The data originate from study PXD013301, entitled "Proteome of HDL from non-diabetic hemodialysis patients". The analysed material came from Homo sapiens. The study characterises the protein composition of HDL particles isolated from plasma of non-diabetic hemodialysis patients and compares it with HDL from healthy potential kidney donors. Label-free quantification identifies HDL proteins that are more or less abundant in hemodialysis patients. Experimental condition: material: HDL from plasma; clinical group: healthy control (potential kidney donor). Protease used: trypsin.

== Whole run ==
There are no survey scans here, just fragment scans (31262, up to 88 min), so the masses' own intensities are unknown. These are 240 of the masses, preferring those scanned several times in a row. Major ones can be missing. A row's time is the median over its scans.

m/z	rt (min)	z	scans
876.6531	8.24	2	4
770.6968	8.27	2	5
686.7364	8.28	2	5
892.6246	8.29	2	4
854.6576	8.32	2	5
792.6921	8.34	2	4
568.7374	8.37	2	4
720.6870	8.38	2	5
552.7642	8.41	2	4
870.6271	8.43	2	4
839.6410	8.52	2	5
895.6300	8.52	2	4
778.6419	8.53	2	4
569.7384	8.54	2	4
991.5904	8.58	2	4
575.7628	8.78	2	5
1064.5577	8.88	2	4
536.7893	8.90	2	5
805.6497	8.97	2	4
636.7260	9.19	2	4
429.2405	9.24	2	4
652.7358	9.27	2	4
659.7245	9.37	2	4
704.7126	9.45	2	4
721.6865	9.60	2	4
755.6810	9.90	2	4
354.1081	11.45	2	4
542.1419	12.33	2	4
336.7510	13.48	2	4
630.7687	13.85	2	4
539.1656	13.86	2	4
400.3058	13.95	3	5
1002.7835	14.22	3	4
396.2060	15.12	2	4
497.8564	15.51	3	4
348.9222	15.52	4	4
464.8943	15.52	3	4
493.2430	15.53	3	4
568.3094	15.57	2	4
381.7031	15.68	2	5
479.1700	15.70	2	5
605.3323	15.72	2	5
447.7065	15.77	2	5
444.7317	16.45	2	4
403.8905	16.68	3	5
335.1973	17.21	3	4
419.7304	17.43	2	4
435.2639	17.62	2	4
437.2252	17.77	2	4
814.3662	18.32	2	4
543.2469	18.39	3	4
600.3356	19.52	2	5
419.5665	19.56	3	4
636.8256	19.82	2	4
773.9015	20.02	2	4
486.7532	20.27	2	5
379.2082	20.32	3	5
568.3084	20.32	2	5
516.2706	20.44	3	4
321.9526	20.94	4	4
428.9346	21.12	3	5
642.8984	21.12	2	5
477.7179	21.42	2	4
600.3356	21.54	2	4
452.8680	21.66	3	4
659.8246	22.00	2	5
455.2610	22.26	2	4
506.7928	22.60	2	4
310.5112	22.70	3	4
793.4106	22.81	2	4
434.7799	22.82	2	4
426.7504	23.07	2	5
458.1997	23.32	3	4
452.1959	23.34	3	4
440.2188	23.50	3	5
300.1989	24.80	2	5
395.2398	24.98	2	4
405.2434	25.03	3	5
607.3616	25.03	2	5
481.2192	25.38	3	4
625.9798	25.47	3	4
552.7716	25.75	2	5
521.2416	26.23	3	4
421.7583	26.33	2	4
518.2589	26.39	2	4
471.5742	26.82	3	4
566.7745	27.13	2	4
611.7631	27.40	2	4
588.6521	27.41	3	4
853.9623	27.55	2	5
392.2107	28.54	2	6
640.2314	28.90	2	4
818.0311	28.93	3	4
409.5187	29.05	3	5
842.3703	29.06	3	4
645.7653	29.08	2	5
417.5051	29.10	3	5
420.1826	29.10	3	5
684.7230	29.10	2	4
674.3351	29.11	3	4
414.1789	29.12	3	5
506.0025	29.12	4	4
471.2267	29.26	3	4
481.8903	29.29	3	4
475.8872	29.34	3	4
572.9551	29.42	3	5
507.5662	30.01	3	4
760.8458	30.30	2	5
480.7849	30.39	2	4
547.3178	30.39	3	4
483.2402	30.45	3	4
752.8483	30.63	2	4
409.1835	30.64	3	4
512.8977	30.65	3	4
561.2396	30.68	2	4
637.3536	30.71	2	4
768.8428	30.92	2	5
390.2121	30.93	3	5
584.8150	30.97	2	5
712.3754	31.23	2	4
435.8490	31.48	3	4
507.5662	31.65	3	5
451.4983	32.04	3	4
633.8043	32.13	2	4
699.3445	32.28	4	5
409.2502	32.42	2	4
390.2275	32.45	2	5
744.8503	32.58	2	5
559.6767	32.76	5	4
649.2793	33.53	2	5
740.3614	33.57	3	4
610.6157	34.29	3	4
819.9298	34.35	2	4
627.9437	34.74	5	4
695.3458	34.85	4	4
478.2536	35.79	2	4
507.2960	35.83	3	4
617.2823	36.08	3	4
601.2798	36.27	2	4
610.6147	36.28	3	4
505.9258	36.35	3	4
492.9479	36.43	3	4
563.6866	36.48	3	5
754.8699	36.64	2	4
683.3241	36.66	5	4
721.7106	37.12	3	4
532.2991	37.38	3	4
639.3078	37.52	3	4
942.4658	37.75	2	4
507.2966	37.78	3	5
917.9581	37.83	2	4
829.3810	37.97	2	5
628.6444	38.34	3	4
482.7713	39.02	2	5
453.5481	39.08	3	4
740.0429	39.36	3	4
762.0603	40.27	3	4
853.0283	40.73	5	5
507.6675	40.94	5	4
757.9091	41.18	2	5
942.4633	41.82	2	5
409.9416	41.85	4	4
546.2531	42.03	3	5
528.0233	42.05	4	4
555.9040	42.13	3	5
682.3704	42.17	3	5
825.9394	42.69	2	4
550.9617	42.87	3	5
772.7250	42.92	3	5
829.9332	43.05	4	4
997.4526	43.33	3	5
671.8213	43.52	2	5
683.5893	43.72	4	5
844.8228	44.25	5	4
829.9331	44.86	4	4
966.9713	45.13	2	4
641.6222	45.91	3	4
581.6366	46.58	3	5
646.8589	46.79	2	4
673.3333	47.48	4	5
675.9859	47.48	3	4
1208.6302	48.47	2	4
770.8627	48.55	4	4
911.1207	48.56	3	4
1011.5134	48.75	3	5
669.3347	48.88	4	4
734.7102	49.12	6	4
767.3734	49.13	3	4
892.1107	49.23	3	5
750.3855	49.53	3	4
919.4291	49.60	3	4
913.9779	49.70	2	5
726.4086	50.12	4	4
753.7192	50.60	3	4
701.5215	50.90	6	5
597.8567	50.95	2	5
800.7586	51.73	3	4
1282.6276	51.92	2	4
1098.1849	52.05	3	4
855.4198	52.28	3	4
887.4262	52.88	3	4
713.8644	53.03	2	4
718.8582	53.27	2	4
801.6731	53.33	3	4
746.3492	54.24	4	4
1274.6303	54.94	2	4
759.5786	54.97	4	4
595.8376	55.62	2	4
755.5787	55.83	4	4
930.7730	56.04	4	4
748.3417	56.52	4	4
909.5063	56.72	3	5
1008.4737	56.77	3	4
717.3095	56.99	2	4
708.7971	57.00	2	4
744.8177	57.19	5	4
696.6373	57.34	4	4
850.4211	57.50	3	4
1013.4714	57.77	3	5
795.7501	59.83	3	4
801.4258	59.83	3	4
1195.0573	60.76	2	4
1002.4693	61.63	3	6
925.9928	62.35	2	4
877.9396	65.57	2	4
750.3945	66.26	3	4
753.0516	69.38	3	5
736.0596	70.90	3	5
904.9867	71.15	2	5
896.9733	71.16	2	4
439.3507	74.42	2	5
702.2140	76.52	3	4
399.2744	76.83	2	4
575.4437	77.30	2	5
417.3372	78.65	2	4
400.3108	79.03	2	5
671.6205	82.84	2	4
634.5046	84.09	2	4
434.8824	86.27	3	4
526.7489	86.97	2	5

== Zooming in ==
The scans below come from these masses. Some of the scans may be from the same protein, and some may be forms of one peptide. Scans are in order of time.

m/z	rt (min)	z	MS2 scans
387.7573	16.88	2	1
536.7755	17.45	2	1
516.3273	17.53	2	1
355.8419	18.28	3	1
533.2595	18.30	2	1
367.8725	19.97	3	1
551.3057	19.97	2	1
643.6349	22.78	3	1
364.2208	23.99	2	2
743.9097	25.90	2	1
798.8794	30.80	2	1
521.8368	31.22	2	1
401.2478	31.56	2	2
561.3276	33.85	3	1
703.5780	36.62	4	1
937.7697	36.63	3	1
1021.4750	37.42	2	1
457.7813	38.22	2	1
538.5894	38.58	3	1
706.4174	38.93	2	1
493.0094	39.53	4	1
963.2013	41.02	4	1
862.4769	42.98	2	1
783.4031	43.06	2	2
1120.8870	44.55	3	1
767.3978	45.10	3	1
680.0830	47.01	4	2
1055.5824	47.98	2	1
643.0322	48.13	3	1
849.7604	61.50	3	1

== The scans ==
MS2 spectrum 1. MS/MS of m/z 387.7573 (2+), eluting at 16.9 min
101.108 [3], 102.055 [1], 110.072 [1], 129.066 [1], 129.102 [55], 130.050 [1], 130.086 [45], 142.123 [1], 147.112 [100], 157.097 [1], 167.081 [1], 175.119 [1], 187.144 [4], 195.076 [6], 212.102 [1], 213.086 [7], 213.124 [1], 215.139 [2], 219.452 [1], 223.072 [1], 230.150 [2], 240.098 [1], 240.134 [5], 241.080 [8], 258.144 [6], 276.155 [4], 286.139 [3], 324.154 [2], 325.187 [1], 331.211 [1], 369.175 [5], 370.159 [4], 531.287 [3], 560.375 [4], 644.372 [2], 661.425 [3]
Peak identities: 147.112 y1 +K; 560.375 y5; 661.425 y6 +T; 331.211 y6^2; 215.139 b2 +LT; 129.102 y1-18; 130.086 y1-17; 187.144 a2; 230.150 internal-TK; 101.108 K immonium
Potential peptides:
1. LTALTKK (prob. 0.85)

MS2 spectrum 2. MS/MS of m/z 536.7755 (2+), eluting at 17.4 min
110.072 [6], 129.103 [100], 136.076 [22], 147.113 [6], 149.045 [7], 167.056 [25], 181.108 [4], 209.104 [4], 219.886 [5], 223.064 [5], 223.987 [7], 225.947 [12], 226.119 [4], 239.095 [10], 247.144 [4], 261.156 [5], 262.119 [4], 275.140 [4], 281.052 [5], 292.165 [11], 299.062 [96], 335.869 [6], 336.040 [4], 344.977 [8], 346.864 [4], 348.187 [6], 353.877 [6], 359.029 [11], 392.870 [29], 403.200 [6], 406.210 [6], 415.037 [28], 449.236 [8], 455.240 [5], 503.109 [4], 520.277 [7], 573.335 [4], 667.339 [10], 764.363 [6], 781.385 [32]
Peak identities: 147.113 y1 +K; 261.156 y2 +N; 348.187 y3 +S; 449.236 y4 +T; 520.277 y5 +A; 667.339 y6 +F; 781.385 y7 +N; 455.240 y8^2 +K; 292.165 b2 +YK; 406.210 b3 +N; 129.103 y1-18; 764.363 y7-17; 275.140 b2-17; 136.076 Y immonium
Potential peptides:
1. YKNFATSNK (prob. 0.99)

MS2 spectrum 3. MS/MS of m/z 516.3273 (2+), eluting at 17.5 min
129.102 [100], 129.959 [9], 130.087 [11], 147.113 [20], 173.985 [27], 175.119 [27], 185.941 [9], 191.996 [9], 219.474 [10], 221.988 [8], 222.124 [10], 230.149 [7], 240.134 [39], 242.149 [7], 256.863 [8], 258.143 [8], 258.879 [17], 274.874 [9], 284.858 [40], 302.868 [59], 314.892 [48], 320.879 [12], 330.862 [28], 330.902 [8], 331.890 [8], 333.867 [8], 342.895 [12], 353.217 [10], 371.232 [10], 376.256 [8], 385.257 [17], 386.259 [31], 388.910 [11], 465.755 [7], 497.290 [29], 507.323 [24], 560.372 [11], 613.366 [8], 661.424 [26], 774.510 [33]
Relative to scan 1, the neutral mass is about 257.14 Da heavier. Shared peaks include scan 1's y1, y5 and y6.
Peak identities: 147.113 y1 +K; 376.256 y3 +TK; 560.372 y5 +AL; 661.424 y6 +T; 774.510 y7 +L; 258.143 b2 +EK; 371.232 b3 +L; 129.102 y1-18; 130.087 y1-17; 240.134 b2-18; 353.217 b3-18; 230.149 a2; 507.323 parent-18^2
Potential peptides:
1. EKLTALTKK (prob. 0.99)

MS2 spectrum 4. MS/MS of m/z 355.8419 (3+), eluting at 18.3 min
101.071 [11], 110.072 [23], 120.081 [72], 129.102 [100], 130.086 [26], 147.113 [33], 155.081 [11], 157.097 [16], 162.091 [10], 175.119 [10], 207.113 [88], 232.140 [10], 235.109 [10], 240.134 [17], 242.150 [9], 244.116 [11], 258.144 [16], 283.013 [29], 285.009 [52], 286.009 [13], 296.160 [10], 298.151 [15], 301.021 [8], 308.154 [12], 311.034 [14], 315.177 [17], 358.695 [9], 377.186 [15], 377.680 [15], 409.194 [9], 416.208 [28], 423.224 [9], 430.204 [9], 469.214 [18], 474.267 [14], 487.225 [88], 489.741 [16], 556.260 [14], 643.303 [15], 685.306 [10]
Peak identities: 147.113 y1 +K; 423.224 y3 +FE; 358.695 y5^2 +RH; 416.208 y6^2 +D; 489.741 y7^2 +F; 235.109 b2 +SF; 129.102 y1-18; 130.086 y1-17; 258.144 y2-18; 207.113 a2; 409.194 internal-DRH; 556.260 internal-FDRH; 110.072 H immonium; 120.081 F immonium
Potential peptides:
1. SFDRHFEK (prob. 0.99)

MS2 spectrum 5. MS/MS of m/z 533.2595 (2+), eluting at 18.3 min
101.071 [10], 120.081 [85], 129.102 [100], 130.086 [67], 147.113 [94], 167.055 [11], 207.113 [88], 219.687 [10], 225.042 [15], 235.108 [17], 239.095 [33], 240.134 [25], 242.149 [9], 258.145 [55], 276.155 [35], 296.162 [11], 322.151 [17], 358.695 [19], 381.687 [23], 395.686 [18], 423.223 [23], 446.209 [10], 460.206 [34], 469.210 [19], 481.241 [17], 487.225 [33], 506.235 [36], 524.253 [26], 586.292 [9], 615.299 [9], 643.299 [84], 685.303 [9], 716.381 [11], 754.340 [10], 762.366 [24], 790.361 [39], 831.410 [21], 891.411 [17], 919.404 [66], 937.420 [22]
Same neutral mass as scan 4, at another charge and at about the same time. Recurring here: scan 4's b2, y1, y3 and y5^2.
Peak identities: 147.113 y1 +K; 276.155 y2 +E; 423.223 y3 +F; 716.381 y5 +RH; 358.695 y5^2; 831.410 y6 +D; 235.108 b2 +SF; 506.235 b4 +DR; 643.299 b5 +H; 322.151 b5^2; 790.361 b6 +F; 395.686 b6^2; 919.404 b7 +E; 460.206 b7^2; 129.102 y1-18; 130.086 y1-17; 258.145 y2-18; 207.113 a2; 615.299 a5; 762.366 a6; 891.411 a7; 524.253 parent-18^2; 120.081 F immonium
Potential peptides:
1. SFDRHFEK (prob. 0.99)

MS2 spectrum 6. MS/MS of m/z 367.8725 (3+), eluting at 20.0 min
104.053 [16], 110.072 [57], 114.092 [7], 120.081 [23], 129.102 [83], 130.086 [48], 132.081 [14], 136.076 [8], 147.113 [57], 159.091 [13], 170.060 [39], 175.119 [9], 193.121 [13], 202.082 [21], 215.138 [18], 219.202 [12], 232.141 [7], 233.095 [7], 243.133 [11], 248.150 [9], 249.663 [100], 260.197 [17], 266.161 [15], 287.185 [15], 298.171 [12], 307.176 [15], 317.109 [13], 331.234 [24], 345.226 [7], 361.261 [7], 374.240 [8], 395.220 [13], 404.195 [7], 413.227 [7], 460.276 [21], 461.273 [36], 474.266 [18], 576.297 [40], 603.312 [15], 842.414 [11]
Peak identities: 147.113 y1 +K; 260.197 y2 +I; 374.240 y3 +N; 461.273 y4 +S; 576.297 y5 +D; 266.161 b2 +HK; 413.227 b3 +F; 842.414 b7; 129.102 y1-18; 130.086 y1-17; 474.266 y8-17^2; 248.150 b2-18; 395.220 b3-18; 202.082 internal-SN; 317.109 internal-DSN; 110.072 H immonium; 120.081 F immonium
Potential peptides:
1. HKFLDSNIK (prob. 0.99)

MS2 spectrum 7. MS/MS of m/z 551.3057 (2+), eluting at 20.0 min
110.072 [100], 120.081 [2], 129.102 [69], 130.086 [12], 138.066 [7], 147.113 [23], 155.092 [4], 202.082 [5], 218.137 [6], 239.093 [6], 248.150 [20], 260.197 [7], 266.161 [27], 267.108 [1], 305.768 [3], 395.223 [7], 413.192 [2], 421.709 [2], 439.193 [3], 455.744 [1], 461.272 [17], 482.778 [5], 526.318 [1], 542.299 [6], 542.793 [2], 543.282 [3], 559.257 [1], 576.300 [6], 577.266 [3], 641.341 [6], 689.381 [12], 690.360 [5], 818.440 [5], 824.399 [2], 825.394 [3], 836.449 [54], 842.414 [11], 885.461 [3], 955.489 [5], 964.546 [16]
The same neutral mass as scan 6, at another charge and at about the same time. The peaks in common include that scan's b2, b7, y1, y2, y4 and y5.
Peak identities: 147.113 y1 +K; 260.197 y2 +I; 461.272 y4 +SN; 576.300 y5 +D; 689.381 y6 +L; 836.449 y7 +F; 964.546 y8 +K; 482.778 y8^2; 266.161 b2 +HK; 526.318 b4 +FL; 641.341 b5 +D; 842.414 b7 +SN; 421.709 b7^2; 955.489 b8 +I; 129.102 y1-18; 130.086 y1-17; 818.440 y7-18; 248.150 b2-18; 395.223 b3-18; 824.399 b7-18; 825.394 b7-17; 542.299 parent-18^2; 542.793 parent-17^2; 202.082 internal-SN; 110.072 H immonium; 120.081 F immonium
Potential peptides:
1. HKFLDSNIK (prob. 0.99)

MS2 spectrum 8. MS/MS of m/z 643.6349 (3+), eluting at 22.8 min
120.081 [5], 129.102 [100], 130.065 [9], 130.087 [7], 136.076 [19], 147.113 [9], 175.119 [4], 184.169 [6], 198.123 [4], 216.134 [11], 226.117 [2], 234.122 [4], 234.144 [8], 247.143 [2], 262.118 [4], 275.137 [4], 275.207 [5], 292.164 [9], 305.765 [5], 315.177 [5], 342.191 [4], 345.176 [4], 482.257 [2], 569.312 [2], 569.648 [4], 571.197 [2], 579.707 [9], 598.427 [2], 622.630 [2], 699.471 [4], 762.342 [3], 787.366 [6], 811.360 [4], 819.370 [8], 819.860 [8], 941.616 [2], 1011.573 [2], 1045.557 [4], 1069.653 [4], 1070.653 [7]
Peak identities: 147.113 y1 +K; 234.144 y2 +S; 482.257 y4 +TF; 762.342 y13^2; 819.370 y14^2 +N; 292.164 b2 +YK; 129.102 y1-18; 130.087 y1-17; 216.134 y2-18; 811.360 y7-64; 787.366 y14-64^2; 275.137 b2-17; 120.081 F immonium; 136.076 Y immonium
Potential peptides:
1. YKNFATSNKM[+15.9949]DMTFSK (prob. 0.50)
2. YKNFATSNKMDM[+15.9949]TFSK (prob. 0.40)
Looks chimeric with: SKEQLTPLIKK, charge 2, m/z 642.90; its peaks: 275.207 y2; 345.176 b3; 598.427 y5; 699.471 y6; 1069.653 y9

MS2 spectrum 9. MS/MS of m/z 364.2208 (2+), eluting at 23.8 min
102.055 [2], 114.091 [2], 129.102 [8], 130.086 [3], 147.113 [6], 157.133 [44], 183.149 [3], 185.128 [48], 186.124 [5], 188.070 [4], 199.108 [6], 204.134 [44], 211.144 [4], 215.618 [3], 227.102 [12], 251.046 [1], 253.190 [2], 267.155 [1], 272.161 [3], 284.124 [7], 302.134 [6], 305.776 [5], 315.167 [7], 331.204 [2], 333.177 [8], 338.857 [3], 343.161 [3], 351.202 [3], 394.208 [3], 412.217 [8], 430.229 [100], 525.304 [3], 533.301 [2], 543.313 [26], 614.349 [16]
Peak identities: 147.113 y1 +K; 204.134 y2 +G; 333.177 y3 +E; 430.229 y4 +P; 215.618 y4^2; 543.313 y5 +I; 272.161 y5^2; 614.349 y6 +A; 185.128 b2 +LA; 129.102 y1-18; 130.086 y1-17; 186.124 y2-18; 315.167 y3-18; 412.217 y4-18; 525.304 y5-18; 157.133 a2; 183.149 internal-IP-28; 199.108 internal-PE-28; 211.144 internal-IP; 227.102 internal-PE; 284.124 internal-PEG; 102.055 E immonium
Potential peptides:
1. LAIPEGK (prob. 0.95)

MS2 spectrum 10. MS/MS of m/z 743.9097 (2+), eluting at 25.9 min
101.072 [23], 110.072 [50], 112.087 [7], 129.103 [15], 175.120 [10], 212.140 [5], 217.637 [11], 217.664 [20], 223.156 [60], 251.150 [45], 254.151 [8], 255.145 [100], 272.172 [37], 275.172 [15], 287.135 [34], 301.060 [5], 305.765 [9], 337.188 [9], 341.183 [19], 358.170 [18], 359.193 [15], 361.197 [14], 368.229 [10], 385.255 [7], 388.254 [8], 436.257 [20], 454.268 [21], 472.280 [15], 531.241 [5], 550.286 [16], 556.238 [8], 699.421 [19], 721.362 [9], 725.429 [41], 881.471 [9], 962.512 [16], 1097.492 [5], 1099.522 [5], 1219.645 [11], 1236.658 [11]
Peak identities: 275.172 y3 +AGK; 388.254 y4 +L; 1236.658 y11; 251.150 b2 +HI; 721.362 b6; 962.512 b8 +IQ; 550.286 b9^2 +H; 129.103 y1-18; 1219.645 y11-17; 361.197 b3-18; 223.156 a2; 101.072 Q immonium; 110.072 H immonium
Potential peptides:
1. HIQNIDIQHLAGK (prob. 0.99)

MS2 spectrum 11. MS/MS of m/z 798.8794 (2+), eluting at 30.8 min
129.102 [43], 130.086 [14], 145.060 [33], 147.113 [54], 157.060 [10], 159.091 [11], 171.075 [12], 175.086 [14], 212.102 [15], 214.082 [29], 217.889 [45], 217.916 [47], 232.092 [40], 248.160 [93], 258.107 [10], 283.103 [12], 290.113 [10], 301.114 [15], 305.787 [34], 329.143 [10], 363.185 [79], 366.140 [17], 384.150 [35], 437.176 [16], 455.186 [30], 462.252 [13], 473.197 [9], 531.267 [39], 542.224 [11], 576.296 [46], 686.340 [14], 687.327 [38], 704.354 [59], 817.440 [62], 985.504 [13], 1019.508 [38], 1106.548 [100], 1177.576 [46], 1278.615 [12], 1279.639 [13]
Peak identities: 147.113 y1 +K; 248.160 y2 +T; 363.185 y3 +D; 462.252 y4 +V; 576.296 y5 +N; 704.354 y6 +Q; 817.440 y7 +I; 1019.508 y8 +W[+15.9949]; 1106.548 y9 +S; 1177.576 y10 +A; 1278.615 y11 +T; 145.060 b2 +SG; 232.092 b3 +S; 129.102 y1-18; 130.086 y1-17; 686.340 y6-18; 687.327 y6-17; 214.082 b3-18; 301.114 b4-18; 473.197 b6-18; 290.113 internal-SW[+15.9949]; 329.143 internal-NVD; 159.091 W immonium
Potential peptides:
1. SGSSTASW[+15.9949]IQNVDTK (prob. 0.90)

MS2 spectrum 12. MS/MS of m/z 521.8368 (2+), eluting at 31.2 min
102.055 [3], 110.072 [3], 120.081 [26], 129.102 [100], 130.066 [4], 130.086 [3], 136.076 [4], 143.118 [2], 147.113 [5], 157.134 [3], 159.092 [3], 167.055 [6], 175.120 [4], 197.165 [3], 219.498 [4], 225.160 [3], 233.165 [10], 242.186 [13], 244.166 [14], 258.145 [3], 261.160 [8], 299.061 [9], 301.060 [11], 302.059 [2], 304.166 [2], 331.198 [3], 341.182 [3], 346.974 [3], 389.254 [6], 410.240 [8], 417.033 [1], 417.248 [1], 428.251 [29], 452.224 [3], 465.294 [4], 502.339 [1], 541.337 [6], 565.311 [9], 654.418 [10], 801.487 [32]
Peak identities: 147.113 y1 +K; 244.166 y2 +P; 331.198 y3 +S; 428.251 y4 +P; 541.337 y5 +I; 654.418 y6 +I; 801.487 y7 +F; 465.294 y8^2 +K; 242.186 b2 +LK; 389.254 b3 +F; 502.339 b4 +I; 129.102 y1-18; 130.086 y1-17; 410.240 y4-18; 225.160 b2-17; 233.165 internal-FI-28; 261.160 internal-FI; 120.081 F immonium
Potential peptides:
1. LKFIIPSPK (prob. 0.99)

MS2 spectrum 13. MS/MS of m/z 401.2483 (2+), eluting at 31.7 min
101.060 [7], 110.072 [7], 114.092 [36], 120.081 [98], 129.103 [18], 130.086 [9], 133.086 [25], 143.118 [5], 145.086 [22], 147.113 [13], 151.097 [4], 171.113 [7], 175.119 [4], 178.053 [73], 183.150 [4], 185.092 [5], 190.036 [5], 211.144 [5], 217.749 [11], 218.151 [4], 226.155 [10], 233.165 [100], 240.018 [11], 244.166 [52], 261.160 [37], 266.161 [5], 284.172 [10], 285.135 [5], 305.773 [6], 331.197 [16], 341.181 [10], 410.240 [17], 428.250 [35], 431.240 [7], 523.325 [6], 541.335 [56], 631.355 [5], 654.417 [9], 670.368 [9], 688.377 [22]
Compared with scan 12, this peptide measures about 241.18 Da lighter. Recurring here: scan 12's y1, y2, y3, y4, y5 and y6. Shifted by that mass: that scan's b4 to 261.160 (b2 here).
Peak identities: 147.113 y1 +K; 244.166 y2 +P; 331.197 y3 +S; 428.250 y4 +P; 541.335 y5 +I; 654.417 y6 +I; 261.160 b2 +FI; 129.103 y1-18; 130.086 y1-17; 226.155 y2-18; 410.240 y4-18; 523.325 y5-18; 233.165 a2; 183.150 internal-IP-28; 185.092 internal-PS; 211.144 internal-IP; 120.081 F immonium
Potential peptides:
1. FIIPSPK (prob. 0.99)

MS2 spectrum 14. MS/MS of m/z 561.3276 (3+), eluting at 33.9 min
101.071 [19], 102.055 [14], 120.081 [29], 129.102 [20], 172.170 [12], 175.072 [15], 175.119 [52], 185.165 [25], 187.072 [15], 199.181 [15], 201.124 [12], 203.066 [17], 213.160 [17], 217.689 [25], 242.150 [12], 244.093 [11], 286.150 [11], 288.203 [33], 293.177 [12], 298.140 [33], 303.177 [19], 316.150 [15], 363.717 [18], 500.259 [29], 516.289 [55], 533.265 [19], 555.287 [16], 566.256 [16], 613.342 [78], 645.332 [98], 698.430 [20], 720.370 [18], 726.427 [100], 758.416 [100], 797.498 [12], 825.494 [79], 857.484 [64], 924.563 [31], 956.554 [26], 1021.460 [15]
Peak identities: 175.119 y1 +R; 303.177 y2 +Q; 516.289 y4 +NV; 645.332 y5 +E; 758.416 y6 +L; 857.484 y7 +V; 956.554 y8 +V; 500.259 b4; 613.342 b5 +I; 726.427 b6 +I; 363.717 b6^2; 825.494 b7 +V; 924.563 b8 +V; 286.150 y2-17; 698.430 a6; 797.498 a7; 185.165 internal-IV-28; 213.160 internal-IV; 244.093 internal-EN; 101.071 Q immonium; 102.055 E immonium
Potential peptides:
1. NRQTIIVVLENVQR (prob. 0.99)

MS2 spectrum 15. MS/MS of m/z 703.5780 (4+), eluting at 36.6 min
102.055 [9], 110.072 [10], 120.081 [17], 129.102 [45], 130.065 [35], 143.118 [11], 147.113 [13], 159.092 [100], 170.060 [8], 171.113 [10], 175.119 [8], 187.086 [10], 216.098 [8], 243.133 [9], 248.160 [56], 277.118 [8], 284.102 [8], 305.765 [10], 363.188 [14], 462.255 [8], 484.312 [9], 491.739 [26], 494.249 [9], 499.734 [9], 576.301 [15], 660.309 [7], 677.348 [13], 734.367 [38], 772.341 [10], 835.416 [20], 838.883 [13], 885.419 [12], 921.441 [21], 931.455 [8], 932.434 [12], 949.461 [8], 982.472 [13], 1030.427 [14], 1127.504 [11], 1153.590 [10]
Peak identities: 147.113 y1 +K; 248.160 y2 +T; 363.188 y3 +D; 462.255 y4 +V; 576.301 y5 +N; 677.348 y6 +T; 734.367 y7 +G; 835.416 y8 +T; 949.461 y9 +N; 171.113 b2 +VA; 494.249 b4 +WH; 772.341 b6 +YD; 1030.427 b8 +EE; 838.883 b13^2; 129.102 y1-18; 931.455 y9-18; 932.434 y9-17; 143.118 a2; 216.098 internal-NT; 243.133 internal-IE; 277.118 internal-EF; 102.055 E immonium; 110.072 H immonium; 120.081 F immonium; 159.092 W immonium
Potential peptides:
1. VAWHYDEEKIEFEWNTGTNVDTK (prob. 0.99)

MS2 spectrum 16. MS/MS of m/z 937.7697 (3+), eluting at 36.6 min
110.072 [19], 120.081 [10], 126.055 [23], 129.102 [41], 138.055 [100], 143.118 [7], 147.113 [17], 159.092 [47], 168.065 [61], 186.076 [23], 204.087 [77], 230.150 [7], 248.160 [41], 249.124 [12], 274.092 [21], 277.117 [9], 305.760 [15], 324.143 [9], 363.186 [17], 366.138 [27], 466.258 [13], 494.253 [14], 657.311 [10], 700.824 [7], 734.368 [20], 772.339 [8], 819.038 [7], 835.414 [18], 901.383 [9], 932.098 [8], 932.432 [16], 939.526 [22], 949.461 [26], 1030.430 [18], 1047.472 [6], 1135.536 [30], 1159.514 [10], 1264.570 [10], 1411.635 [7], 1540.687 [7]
The same neutral mass as scan 15, at another charge and at about the same time. The peaks in common include that scan's b6, b8, y1, y2, y3, y7, y8 and y9.
Peak identities: 147.113 y1 +K; 248.160 y2 +T; 363.186 y3 +D; 734.368 y7; 835.414 y8 +T; 949.461 y9 +N; 1135.536 y10 +W; 1264.570 y11 +E; 1411.635 y12 +F; 1540.687 y13 +E; 1159.514 y19^2; 819.038 y20^3 +H; 494.253 b4; 657.311 b5 +Y; 772.339 b6 +D; 901.383 b7 +E; 1030.430 b8 +E; 700.824 b11^2 +KIE; 129.102 y1-18; 230.150 y2-18; 932.432 y9-17; 143.118 a2; 466.258 a4; 932.098 parent-17^3; 249.124 internal-EF-28; 277.117 internal-EF; 324.143 internal-WH; 110.072 H immonium; 120.081 F immonium; 159.092 W immonium
Potential peptides:
1. VAWHYDEEKIEFEWNTGTNVDTK (prob. 0.99)

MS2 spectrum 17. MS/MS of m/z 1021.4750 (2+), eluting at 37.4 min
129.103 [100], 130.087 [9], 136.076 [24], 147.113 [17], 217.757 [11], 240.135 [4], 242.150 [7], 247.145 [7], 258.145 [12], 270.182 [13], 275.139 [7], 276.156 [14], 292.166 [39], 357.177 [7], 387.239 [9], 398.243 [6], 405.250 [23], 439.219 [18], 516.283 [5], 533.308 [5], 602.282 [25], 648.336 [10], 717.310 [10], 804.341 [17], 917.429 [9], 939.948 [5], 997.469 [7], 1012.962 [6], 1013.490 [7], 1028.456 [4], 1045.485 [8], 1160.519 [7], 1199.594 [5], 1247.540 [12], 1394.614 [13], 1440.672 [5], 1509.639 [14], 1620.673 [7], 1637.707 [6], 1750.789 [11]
Peak identities: 147.113 y1 +K; 276.156 y2 +E; 439.219 y3 +Y; 602.282 y4 +Y; 717.310 y5 +D; 804.341 y6 +S; 917.429 y7 +L; 1045.485 y8 +Q; 1160.519 y9 +D; 1247.540 y10 +S; 1394.614 y11 +F; 1509.639 y12 +D; 1637.707 y13 +Q; 1750.789 y14 +L; 939.948 y15^2 +K; 292.166 b2 +YK; 405.250 b3 +L; 533.308 b4 +Q; 648.336 b5 +D; 997.469 b8 +FSD; 1440.672 b12; 129.103 y1-18; 130.087 y1-17; 258.145 y2-18; 1028.456 y8-17; 1620.673 y13-17; 275.139 b2-17; 387.239 b3-18; 516.283 b4-17; 1012.962 parent-17^2; 242.150 internal-LQ; 357.177 internal-LQD; 136.076 Y immonium
Potential peptides:
1. YKLQDFSDQLSDYYEK (prob. 0.99)

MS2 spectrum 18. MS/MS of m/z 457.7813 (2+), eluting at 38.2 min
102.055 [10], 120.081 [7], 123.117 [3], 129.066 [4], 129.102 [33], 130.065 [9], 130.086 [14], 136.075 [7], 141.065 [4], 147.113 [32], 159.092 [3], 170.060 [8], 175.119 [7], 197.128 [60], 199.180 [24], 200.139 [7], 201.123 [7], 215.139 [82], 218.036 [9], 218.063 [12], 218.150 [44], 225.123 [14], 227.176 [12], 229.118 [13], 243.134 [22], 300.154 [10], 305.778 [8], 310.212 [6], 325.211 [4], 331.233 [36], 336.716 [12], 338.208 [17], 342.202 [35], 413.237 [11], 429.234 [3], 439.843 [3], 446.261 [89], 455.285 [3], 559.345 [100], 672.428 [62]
Peak identities: 147.113 y1 +K; 218.150 y2 +A; 331.233 y3 +L; 446.261 y4 +D; 559.345 y5 +L; 672.428 y6 +L; 336.716 y6^2; 243.134 b2 +EL; 129.102 y1-18; 130.086 y1-17; 200.139 y2-18; 201.123 y2-17; 429.234 y4-17; 225.123 b2-18; 338.208 b3-18; 102.055 a1; 215.139 a2; 199.180 internal-LL-28; 227.176 internal-LL; 229.118 internal-LD; 300.154 internal-DLA; 342.202 internal-LLD; 413.237 internal-LDLA; 455.285 internal-LLLD
Potential peptides:
1. ELLLDLAK (prob. 0.50)
2. ELILDIAK (prob. 0.50)

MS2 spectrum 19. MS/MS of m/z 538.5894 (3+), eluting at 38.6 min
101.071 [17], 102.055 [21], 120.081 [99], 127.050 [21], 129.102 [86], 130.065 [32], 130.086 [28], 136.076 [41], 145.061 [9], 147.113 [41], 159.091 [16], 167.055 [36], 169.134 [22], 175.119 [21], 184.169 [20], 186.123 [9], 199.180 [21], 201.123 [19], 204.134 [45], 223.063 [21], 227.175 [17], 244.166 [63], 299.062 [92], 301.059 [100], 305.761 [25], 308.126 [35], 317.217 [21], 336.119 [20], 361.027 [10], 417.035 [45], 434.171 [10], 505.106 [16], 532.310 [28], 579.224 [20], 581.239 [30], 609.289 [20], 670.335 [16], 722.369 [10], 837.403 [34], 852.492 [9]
Peak identities: 147.113 y1 +K; 244.166 y2 +P; 609.289 y5 +SDY; 722.369 y6 +L; 837.403 y7 +D; 434.171 b4; 581.239 b5 +F; 129.102 y1-18; 130.086 y1-17; 120.081 F immonium; 136.076 Y immonium
Potential peptides:
1. MTSNFPVDLSDYPK (prob. 0.99)

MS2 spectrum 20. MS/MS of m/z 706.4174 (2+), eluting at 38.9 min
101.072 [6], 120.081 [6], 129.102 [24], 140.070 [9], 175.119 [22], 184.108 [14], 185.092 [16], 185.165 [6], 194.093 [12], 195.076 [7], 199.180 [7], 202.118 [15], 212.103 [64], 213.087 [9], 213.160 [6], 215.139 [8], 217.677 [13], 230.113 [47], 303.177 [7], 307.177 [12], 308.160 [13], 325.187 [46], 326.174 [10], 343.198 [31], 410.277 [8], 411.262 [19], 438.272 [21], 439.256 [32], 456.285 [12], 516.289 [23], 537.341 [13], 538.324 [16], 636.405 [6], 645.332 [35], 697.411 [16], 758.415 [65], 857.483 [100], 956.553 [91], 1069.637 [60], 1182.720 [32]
Against scan 14, the neutral mass is about 270.14 Da lighter. Shared peaks include scan 14's y1, y2, y4, y5, y6, y7 and y8. Moved by the same mass: scan 14's b4 to 230.113 (b2 here), b5 to 343.198 (b3 here), b6 to 456.285 (b4 here).
Peak identities: 175.119 y1 +R; 303.177 y2 +Q; 516.289 y4 +NV; 645.332 y5 +E; 758.415 y6 +L; 857.483 y7 +V; 956.553 y8 +V; 1069.637 y9 +I; 1182.720 y10 +I; 230.113 b2 +QT; 343.198 b3 +I; 456.285 b4 +I; 212.103 b2-18; 213.087 b2-17; 325.187 b3-18; 326.174 b3-17; 438.272 b4-18; 439.256 b4-17; 537.341 b5-18; 538.324 b5-17; 636.405 b6-18; 101.072 a1; 202.118 a2; 697.411 parent-18^2; 185.165 internal-IV-28; 213.160 internal-IV; 215.139 internal-TI
Potential peptides:
1. QTIIVVLENVQR (prob. 0.99)

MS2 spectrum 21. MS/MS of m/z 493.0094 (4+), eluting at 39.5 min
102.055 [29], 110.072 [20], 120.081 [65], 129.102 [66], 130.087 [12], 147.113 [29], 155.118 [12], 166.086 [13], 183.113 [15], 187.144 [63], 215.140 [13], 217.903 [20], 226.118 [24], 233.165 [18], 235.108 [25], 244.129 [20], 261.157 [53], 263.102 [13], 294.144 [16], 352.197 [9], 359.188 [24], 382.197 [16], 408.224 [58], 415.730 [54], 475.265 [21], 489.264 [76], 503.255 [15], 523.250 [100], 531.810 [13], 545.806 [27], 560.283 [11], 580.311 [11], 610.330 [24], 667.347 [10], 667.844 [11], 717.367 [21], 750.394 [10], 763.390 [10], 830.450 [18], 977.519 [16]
Peak identities: 147.113 y1 +K; 261.157 y2 +N; 408.224 y3 +F; 523.250 y4 +D; 215.140 b2 +TI; 352.197 b3 +H; 580.311 b5 +DL; 717.367 b6 +H; 359.188 b6^2; 830.450 b7 +L; 415.730 b7^2; 977.519 b8 +F; 489.264 b8^2; 545.806 b9^2 +I; 610.330 b10^2 +E; 667.347 b11^2 +N; 129.102 y1-18; 130.087 y1-17; 244.129 y2-17; 187.144 a2; 235.108 internal-DF-28; 263.102 internal-DF; 102.055 E immonium; 110.072 H immonium; 120.081 F immonium; 667.844 b11^2+i
Potential peptides:
1. TIHDLHLFIENIDFNK (prob. 0.99)

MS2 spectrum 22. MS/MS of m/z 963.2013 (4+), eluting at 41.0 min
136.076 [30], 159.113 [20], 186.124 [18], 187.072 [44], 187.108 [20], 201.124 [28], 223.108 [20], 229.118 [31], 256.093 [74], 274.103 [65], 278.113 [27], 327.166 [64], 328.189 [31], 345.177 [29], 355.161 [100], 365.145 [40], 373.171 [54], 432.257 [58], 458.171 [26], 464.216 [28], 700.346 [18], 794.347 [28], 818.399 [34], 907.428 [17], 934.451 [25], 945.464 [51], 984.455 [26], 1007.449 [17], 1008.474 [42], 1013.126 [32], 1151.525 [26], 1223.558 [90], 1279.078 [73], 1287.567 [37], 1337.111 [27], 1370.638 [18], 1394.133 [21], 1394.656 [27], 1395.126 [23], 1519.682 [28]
Peak identities: 432.257 y4; 794.347 y7 +SC[+57.0215]D; 907.428 y8 +L; 1008.474 y9 +T; 1370.638 y12 +NTF; 818.399 y14^2 +HK; 1151.525 y20^2; 1223.558 y22^2 +GS; 1287.567 y23^2 +Q; 1337.111 y24^2 +V; 1394.133 y25^2 +N; 1013.126 y27^3 +SY; 187.072 b2 +AD; 274.103 b3 +S; 373.171 b4 +V; 700.346 b7 +VDL; 1279.078 y23-17^2; 256.093 b3-18; 355.161 b4-18; 345.177 a4; 159.113 internal-SV-28; 187.108 internal-SV; 201.124 internal-LS; 229.118 internal-DL; 278.113 internal-YN; 328.189 internal-VDL; 365.145 internal-SYN; 464.216 internal-SYNV; 136.076 Y immonium
Potential peptides:
1. ADSVVDLLSYNVQGSGETTYDHKNTFTLSC[+57.0215]DGSLR (prob. 0.90)

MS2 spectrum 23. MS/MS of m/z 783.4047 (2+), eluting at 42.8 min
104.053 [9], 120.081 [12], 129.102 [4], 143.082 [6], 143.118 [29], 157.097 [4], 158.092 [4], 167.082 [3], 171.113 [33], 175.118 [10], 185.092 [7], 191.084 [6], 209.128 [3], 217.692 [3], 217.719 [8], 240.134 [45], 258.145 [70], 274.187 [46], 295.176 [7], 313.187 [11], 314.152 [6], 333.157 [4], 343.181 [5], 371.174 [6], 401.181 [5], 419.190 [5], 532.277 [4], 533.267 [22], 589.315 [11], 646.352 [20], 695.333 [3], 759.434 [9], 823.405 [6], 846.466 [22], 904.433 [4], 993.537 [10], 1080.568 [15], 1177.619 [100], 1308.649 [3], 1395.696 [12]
Peak identities: 175.118 y1 +R; 274.187 y2 +V; 533.267 y5 +GSD; 646.352 y6 +L; 759.434 y7 +I; 846.466 y8 +S; 993.537 y9 +F; 1080.568 y10 +S; 1177.619 y11 +P; 589.315 y11^2; 1395.696 y13 +SM; 171.113 b2 +AV; 258.145 b3 +S; 158.092 y1-17; 532.277 y10-17^2; 240.134 b3-18; 371.174 b4-18; 143.118 a2; 157.097 internal-PS-28; 167.082 internal-PS-18; 185.092 internal-PS; 419.190 internal-PSFS; 104.053 M immonium; 120.081 F immonium
Potential peptides:
1. AVSMPSFSILGSDVR (prob. 0.99)

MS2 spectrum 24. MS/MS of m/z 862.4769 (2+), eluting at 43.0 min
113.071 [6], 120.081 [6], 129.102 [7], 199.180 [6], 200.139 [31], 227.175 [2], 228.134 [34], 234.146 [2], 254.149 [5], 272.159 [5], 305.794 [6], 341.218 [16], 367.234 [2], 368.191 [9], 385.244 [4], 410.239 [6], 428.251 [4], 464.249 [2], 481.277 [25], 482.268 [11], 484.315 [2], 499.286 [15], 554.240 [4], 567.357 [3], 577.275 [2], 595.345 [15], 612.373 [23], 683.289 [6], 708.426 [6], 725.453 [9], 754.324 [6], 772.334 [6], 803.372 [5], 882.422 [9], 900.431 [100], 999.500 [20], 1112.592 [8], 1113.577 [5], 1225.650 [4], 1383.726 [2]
Peak identities: 577.275 y5; 803.372 y7 +PE; 900.431 y8 +P; 999.500 y9 +V; 1112.592 y10 +L; 1225.650 y11 +L; 1383.726 y13 +SA; 228.134 b2 +[+57.0215]-GI; 341.218 b3 +I; 428.251 b4 +S; 499.286 b5 +A; 612.373 b6 +L; 725.453 b7 +L; 129.102 y1-18; 882.422 y8-18; 410.239 b4-18; 481.277 b5-18; 200.139 a2; 199.180 internal-II-28; 227.175 internal-II; 254.149 internal-ISA-18; 272.159 internal-ISA; 385.244 internal-IISA; 683.289 internal-PPETEE
Potential peptides:
1. [+57.0215]-GIISALLVPPETEEAK (prob. 0.70)

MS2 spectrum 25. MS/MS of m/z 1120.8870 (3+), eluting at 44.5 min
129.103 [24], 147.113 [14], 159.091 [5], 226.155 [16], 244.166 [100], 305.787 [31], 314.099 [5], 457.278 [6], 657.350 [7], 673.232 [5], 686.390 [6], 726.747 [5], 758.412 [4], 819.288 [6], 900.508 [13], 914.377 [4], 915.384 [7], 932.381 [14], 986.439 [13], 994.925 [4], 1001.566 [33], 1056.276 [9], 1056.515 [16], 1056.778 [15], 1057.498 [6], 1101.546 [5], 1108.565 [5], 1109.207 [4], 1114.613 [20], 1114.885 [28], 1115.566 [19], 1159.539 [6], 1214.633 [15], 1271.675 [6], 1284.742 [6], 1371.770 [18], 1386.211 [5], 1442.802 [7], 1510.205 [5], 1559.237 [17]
Peak identities: 147.113 y1 +K; 244.166 y2 +P; 457.278 y4 +NV; 900.508 y8; 1001.566 y9 +T; 1284.742 y12 +GLL; 1371.770 y13 +S; 686.390 y13^2; 1442.802 y14 +A; 1101.546 y20^2; 1271.675 y23^2 +IKV; 1386.211 y25^2 +TQ; 819.288 b7; 932.381 b8 +I; 1159.539 b10 +KV; 1559.237 b28^2; 129.103 y1-18; 226.155 y2-18; 314.099 b3-18; 673.232 b6-18; 914.377 b8-18; 915.384 b15-18^2; 986.439 b17-18^2; 1114.885 parent-18^3; 159.091 W immonium
Potential peptides:
1. ESDEETQIKVN[+0.9840]WEEEAASGLLTSLKDNVPK (prob. 0.50)
2. ESDEETQIKVNWEEEAASGLLTSLKDNVPK via the M+1 peak (prob. 0.30)

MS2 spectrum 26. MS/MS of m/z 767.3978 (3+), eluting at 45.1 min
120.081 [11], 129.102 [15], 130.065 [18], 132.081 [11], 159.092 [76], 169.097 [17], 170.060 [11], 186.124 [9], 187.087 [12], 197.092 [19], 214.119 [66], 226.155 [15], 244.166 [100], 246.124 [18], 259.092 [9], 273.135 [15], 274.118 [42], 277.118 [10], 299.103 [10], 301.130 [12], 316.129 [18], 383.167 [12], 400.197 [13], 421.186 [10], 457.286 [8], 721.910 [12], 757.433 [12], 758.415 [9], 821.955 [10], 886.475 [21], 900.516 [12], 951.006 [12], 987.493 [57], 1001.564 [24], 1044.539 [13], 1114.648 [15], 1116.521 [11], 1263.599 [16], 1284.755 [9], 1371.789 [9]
Peak identities: 244.166 y2 +PK; 900.516 y8; 1001.564 y9 +T; 1114.648 y10 +L; 1284.755 y12 +GL; 1371.789 y13 +S; 721.910 y14^2 +A; 757.433 y15^2 +A; 821.955 y16^2 +E; 886.475 y17^2 +E; 951.006 y18^2 +E; 214.119 b2 +VN; 400.197 b3 +W; 129.102 y1-18; 226.155 y2-18; 197.092 b2-17; 186.124 a2; 259.092 internal-EE; 273.135 internal-NW-28; 301.130 internal-NW; 316.129 internal-WE; 159.092 W immonium
Potential peptides:
1. VNWEEEAASGLLTSLKDNVPK (prob. 0.99)

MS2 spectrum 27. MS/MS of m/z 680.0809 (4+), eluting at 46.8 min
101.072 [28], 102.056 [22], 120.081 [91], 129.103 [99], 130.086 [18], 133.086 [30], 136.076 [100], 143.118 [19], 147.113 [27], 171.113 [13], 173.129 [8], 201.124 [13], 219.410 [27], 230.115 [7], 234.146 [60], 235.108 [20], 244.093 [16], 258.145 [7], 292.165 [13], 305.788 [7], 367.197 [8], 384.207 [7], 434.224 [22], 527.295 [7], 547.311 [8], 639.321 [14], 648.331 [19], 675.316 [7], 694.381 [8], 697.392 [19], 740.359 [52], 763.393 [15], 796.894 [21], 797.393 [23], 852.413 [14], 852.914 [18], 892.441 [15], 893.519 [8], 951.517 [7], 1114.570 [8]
Against scan 17, this peptide measures about 675.36 Da heavier. The peaks in common include scan 17's b2, b5 and y1. Moved by the same mass: scan 17's y2 to 951.517 (y8 here), y3 to 1114.570 (y9 here).
Peak identities: 147.113 y1 +K; 234.146 y2 +S; 434.224 y4 +AE; 547.311 y5 +I; 694.381 y6 +F; 951.517 y8 +EK; 1114.570 y9 +Y; 639.321 y10^2 +Y; 740.359 y12^2 +SD; 796.894 y13^2 +L; 292.165 b2 +YK; 648.331 b5 +LQD; 675.316 b16^3; 129.103 y1-18; 130.086 y1-17; 852.413 y14-17^2; 173.129 internal-LS-28; 201.124 internal-LS; 235.108 internal-FS; 244.093 internal-QD; 258.145 internal-EK; 101.072 Q immonium; 102.056 E immonium; 120.081 F immonium; 136.076 Y immonium; 797.393 y13^2+i; 852.914 y14-17^2+i
Potential peptides:
1. YKLQDFSDQLSDYYEKFIAESK (prob. 0.99)

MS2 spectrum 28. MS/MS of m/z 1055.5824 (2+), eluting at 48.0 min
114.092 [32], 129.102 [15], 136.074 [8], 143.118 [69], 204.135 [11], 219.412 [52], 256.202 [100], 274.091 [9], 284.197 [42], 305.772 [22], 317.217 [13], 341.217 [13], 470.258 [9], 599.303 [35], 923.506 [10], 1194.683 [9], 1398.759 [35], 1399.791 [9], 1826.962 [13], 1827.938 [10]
Peak identities: 204.135 y2 +GK; 317.217 y3 +L; 1194.683 y11; 1398.759 y13 +GF; 1826.962 y17; 284.197 b2 +[+57.0215]-IL; 341.217 b3 +G; 470.258 b4 +E; 599.303 b5 +E; 129.102 y1-18; 143.118 a1; 256.202 a2
Potential peptides:
1. [+57.0215]-ILGEELGFASLHDLQLLGK (prob. 0.35)

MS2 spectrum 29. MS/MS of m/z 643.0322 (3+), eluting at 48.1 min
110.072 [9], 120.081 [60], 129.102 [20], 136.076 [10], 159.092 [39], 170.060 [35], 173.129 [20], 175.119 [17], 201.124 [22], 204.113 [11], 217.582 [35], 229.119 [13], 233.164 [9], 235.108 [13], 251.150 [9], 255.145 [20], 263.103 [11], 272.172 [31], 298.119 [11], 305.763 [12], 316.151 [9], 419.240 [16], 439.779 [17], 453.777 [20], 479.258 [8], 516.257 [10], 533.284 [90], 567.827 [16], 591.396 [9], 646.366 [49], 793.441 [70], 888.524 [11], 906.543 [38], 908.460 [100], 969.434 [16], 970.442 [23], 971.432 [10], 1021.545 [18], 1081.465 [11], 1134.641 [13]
Peak identities: 175.119 y1 +R; 272.172 y2 +P; 419.240 y3 +F; 533.284 y4 +N; 646.366 y5 +L; 793.441 y6 +F; 908.460 y7 +D; 1021.545 y8 +I; 591.396 b5; 906.543 b8 +DSL; 453.777 b8^2; 1134.641 b10 +ID; 567.827 b10^2; 255.145 y2-17; 516.257 y4-17; 888.524 b8-18; 173.129 internal-SL-28; 201.124 internal-SL; 229.119 internal-ID; 235.108 internal-DF-28; 251.150 internal-HL; 263.103 internal-DF; 316.151 internal-IDS; 479.258 internal-HLID; 110.072 H immonium; 120.081 F immonium
Potential peptides:
1. VKHLIDSLIDFLNFPR (prob. 0.98)

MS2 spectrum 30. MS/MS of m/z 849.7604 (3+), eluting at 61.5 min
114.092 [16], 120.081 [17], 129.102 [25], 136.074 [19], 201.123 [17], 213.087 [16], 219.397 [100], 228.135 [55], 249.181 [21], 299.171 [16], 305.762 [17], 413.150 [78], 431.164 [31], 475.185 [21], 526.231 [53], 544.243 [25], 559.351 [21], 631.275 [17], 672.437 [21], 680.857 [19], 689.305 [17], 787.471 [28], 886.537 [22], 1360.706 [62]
Peak identities: 559.351 y5; 672.437 y6 +L; 787.471 y7 +D; 886.537 y8 +V; 1360.706 y12; 680.857 y12^2; 431.164 b4; 544.243 b5 +L; 631.275 b6 +S; 413.150 b4-18; 526.231 b5-18; 201.123 internal-LS; 213.087 internal-PD; 228.135 internal-VQ; 475.185 internal-PDFD; 120.081 F immonium
Potential peptides:
1. [-17.0265]-QSMTLSSEVQIPDFDVDLGTILR (prob. 0.90)

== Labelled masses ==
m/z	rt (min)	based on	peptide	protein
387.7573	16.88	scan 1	LTALTKK	APOB
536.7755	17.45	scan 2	YKNFATSNK	APOB
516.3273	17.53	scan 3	EKLTALTKK	APOB
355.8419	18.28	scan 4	SFDRHFEK	APOB
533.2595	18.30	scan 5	SFDRHFEK	APOB
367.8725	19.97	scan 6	HKFLDSNIK	APOB
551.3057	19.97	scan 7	HKFLDSNIK	APOB
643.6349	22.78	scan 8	YKNFATSNKM[+15.9949]DMTFSK (site uncertain)	APOB
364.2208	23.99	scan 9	LAIPEGK	APOB
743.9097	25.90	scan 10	HIQNIDIQHLAGK	APOB
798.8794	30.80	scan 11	SGSSTASW[+15.9949]IQNVDTK	APOB
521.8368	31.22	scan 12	LKFIIPSPK	APOB
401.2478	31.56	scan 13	FIIPSPK	APOB
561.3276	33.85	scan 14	NRQTIIVVLENVQR	APOB
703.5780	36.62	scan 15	VAWHYDEEKIEFEWNTGTNVDTK	APOB
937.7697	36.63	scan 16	VAWHYDEEKIEFEWNTGTNVDTK	APOB
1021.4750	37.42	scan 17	YKLQDFSDQLSDYYEK	APOB
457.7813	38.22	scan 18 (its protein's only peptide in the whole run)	ELLLDLAK (I or L uncertain)	ACACA (or a close relative) (rests on one peptide)
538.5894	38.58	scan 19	MTSNFPVDLSDYPK	APOB
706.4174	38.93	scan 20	QTIIVVLENVQR	APOB
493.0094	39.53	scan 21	TIHDLHLFIENIDFNK	APOB
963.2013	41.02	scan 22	ADSVVDLLSYNVQGSGETTYDHKNTFTLSC[+57.0215]DGSLR	APOB
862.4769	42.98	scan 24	[+57.0215]-GIISALLVPPETEEAK (uncertain)	APOB, if the peptide is right
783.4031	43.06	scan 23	AVSMPSFSILGSDVR	APOB
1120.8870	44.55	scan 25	ESDEETQIKVN[+0.9840]WEEEAASGLLTSLKDNVPK (uncertain)	APOB, if the peptide is right
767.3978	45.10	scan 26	VNWEEEAASGLLTSLKDNVPK	APOB
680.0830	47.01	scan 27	YKLQDFSDQLSDYYEKFIAESK	APOB
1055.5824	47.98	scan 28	[+57.0215]-ILGEELGFASLHDLQLLGK (only a guess)	APOB, if the peptide is right
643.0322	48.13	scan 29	VKHLIDSLIDFLNFPR	APOB
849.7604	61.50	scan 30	[-17.0265]-QSMTLSSEVQIPDFDVDLGTILR	APOB

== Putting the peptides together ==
- Scans 1, 2, 3, 4, 5, 6, 7, 8, 9, 10, 11, 12, 13, 14, 15, 16, 17, 19, 20, 21, 22, 23, 26, 27, 29 and 30: 23 peptides of Apolipoprotein B-100 (APOB, P04114). These scans cover residues 133-139, 922-930, 1056-1078, 1165-1187, 1189-1202, 1393-1436, 1578-1593, 2084-2097, 2140-2148, 2225-2255, 2272-2284, 3203-3210, 3277-3291, 4056-4076, 4186-4201 and 4497-4518 of its 4563 residues. Scans 24, 25 and 28 may belong here too.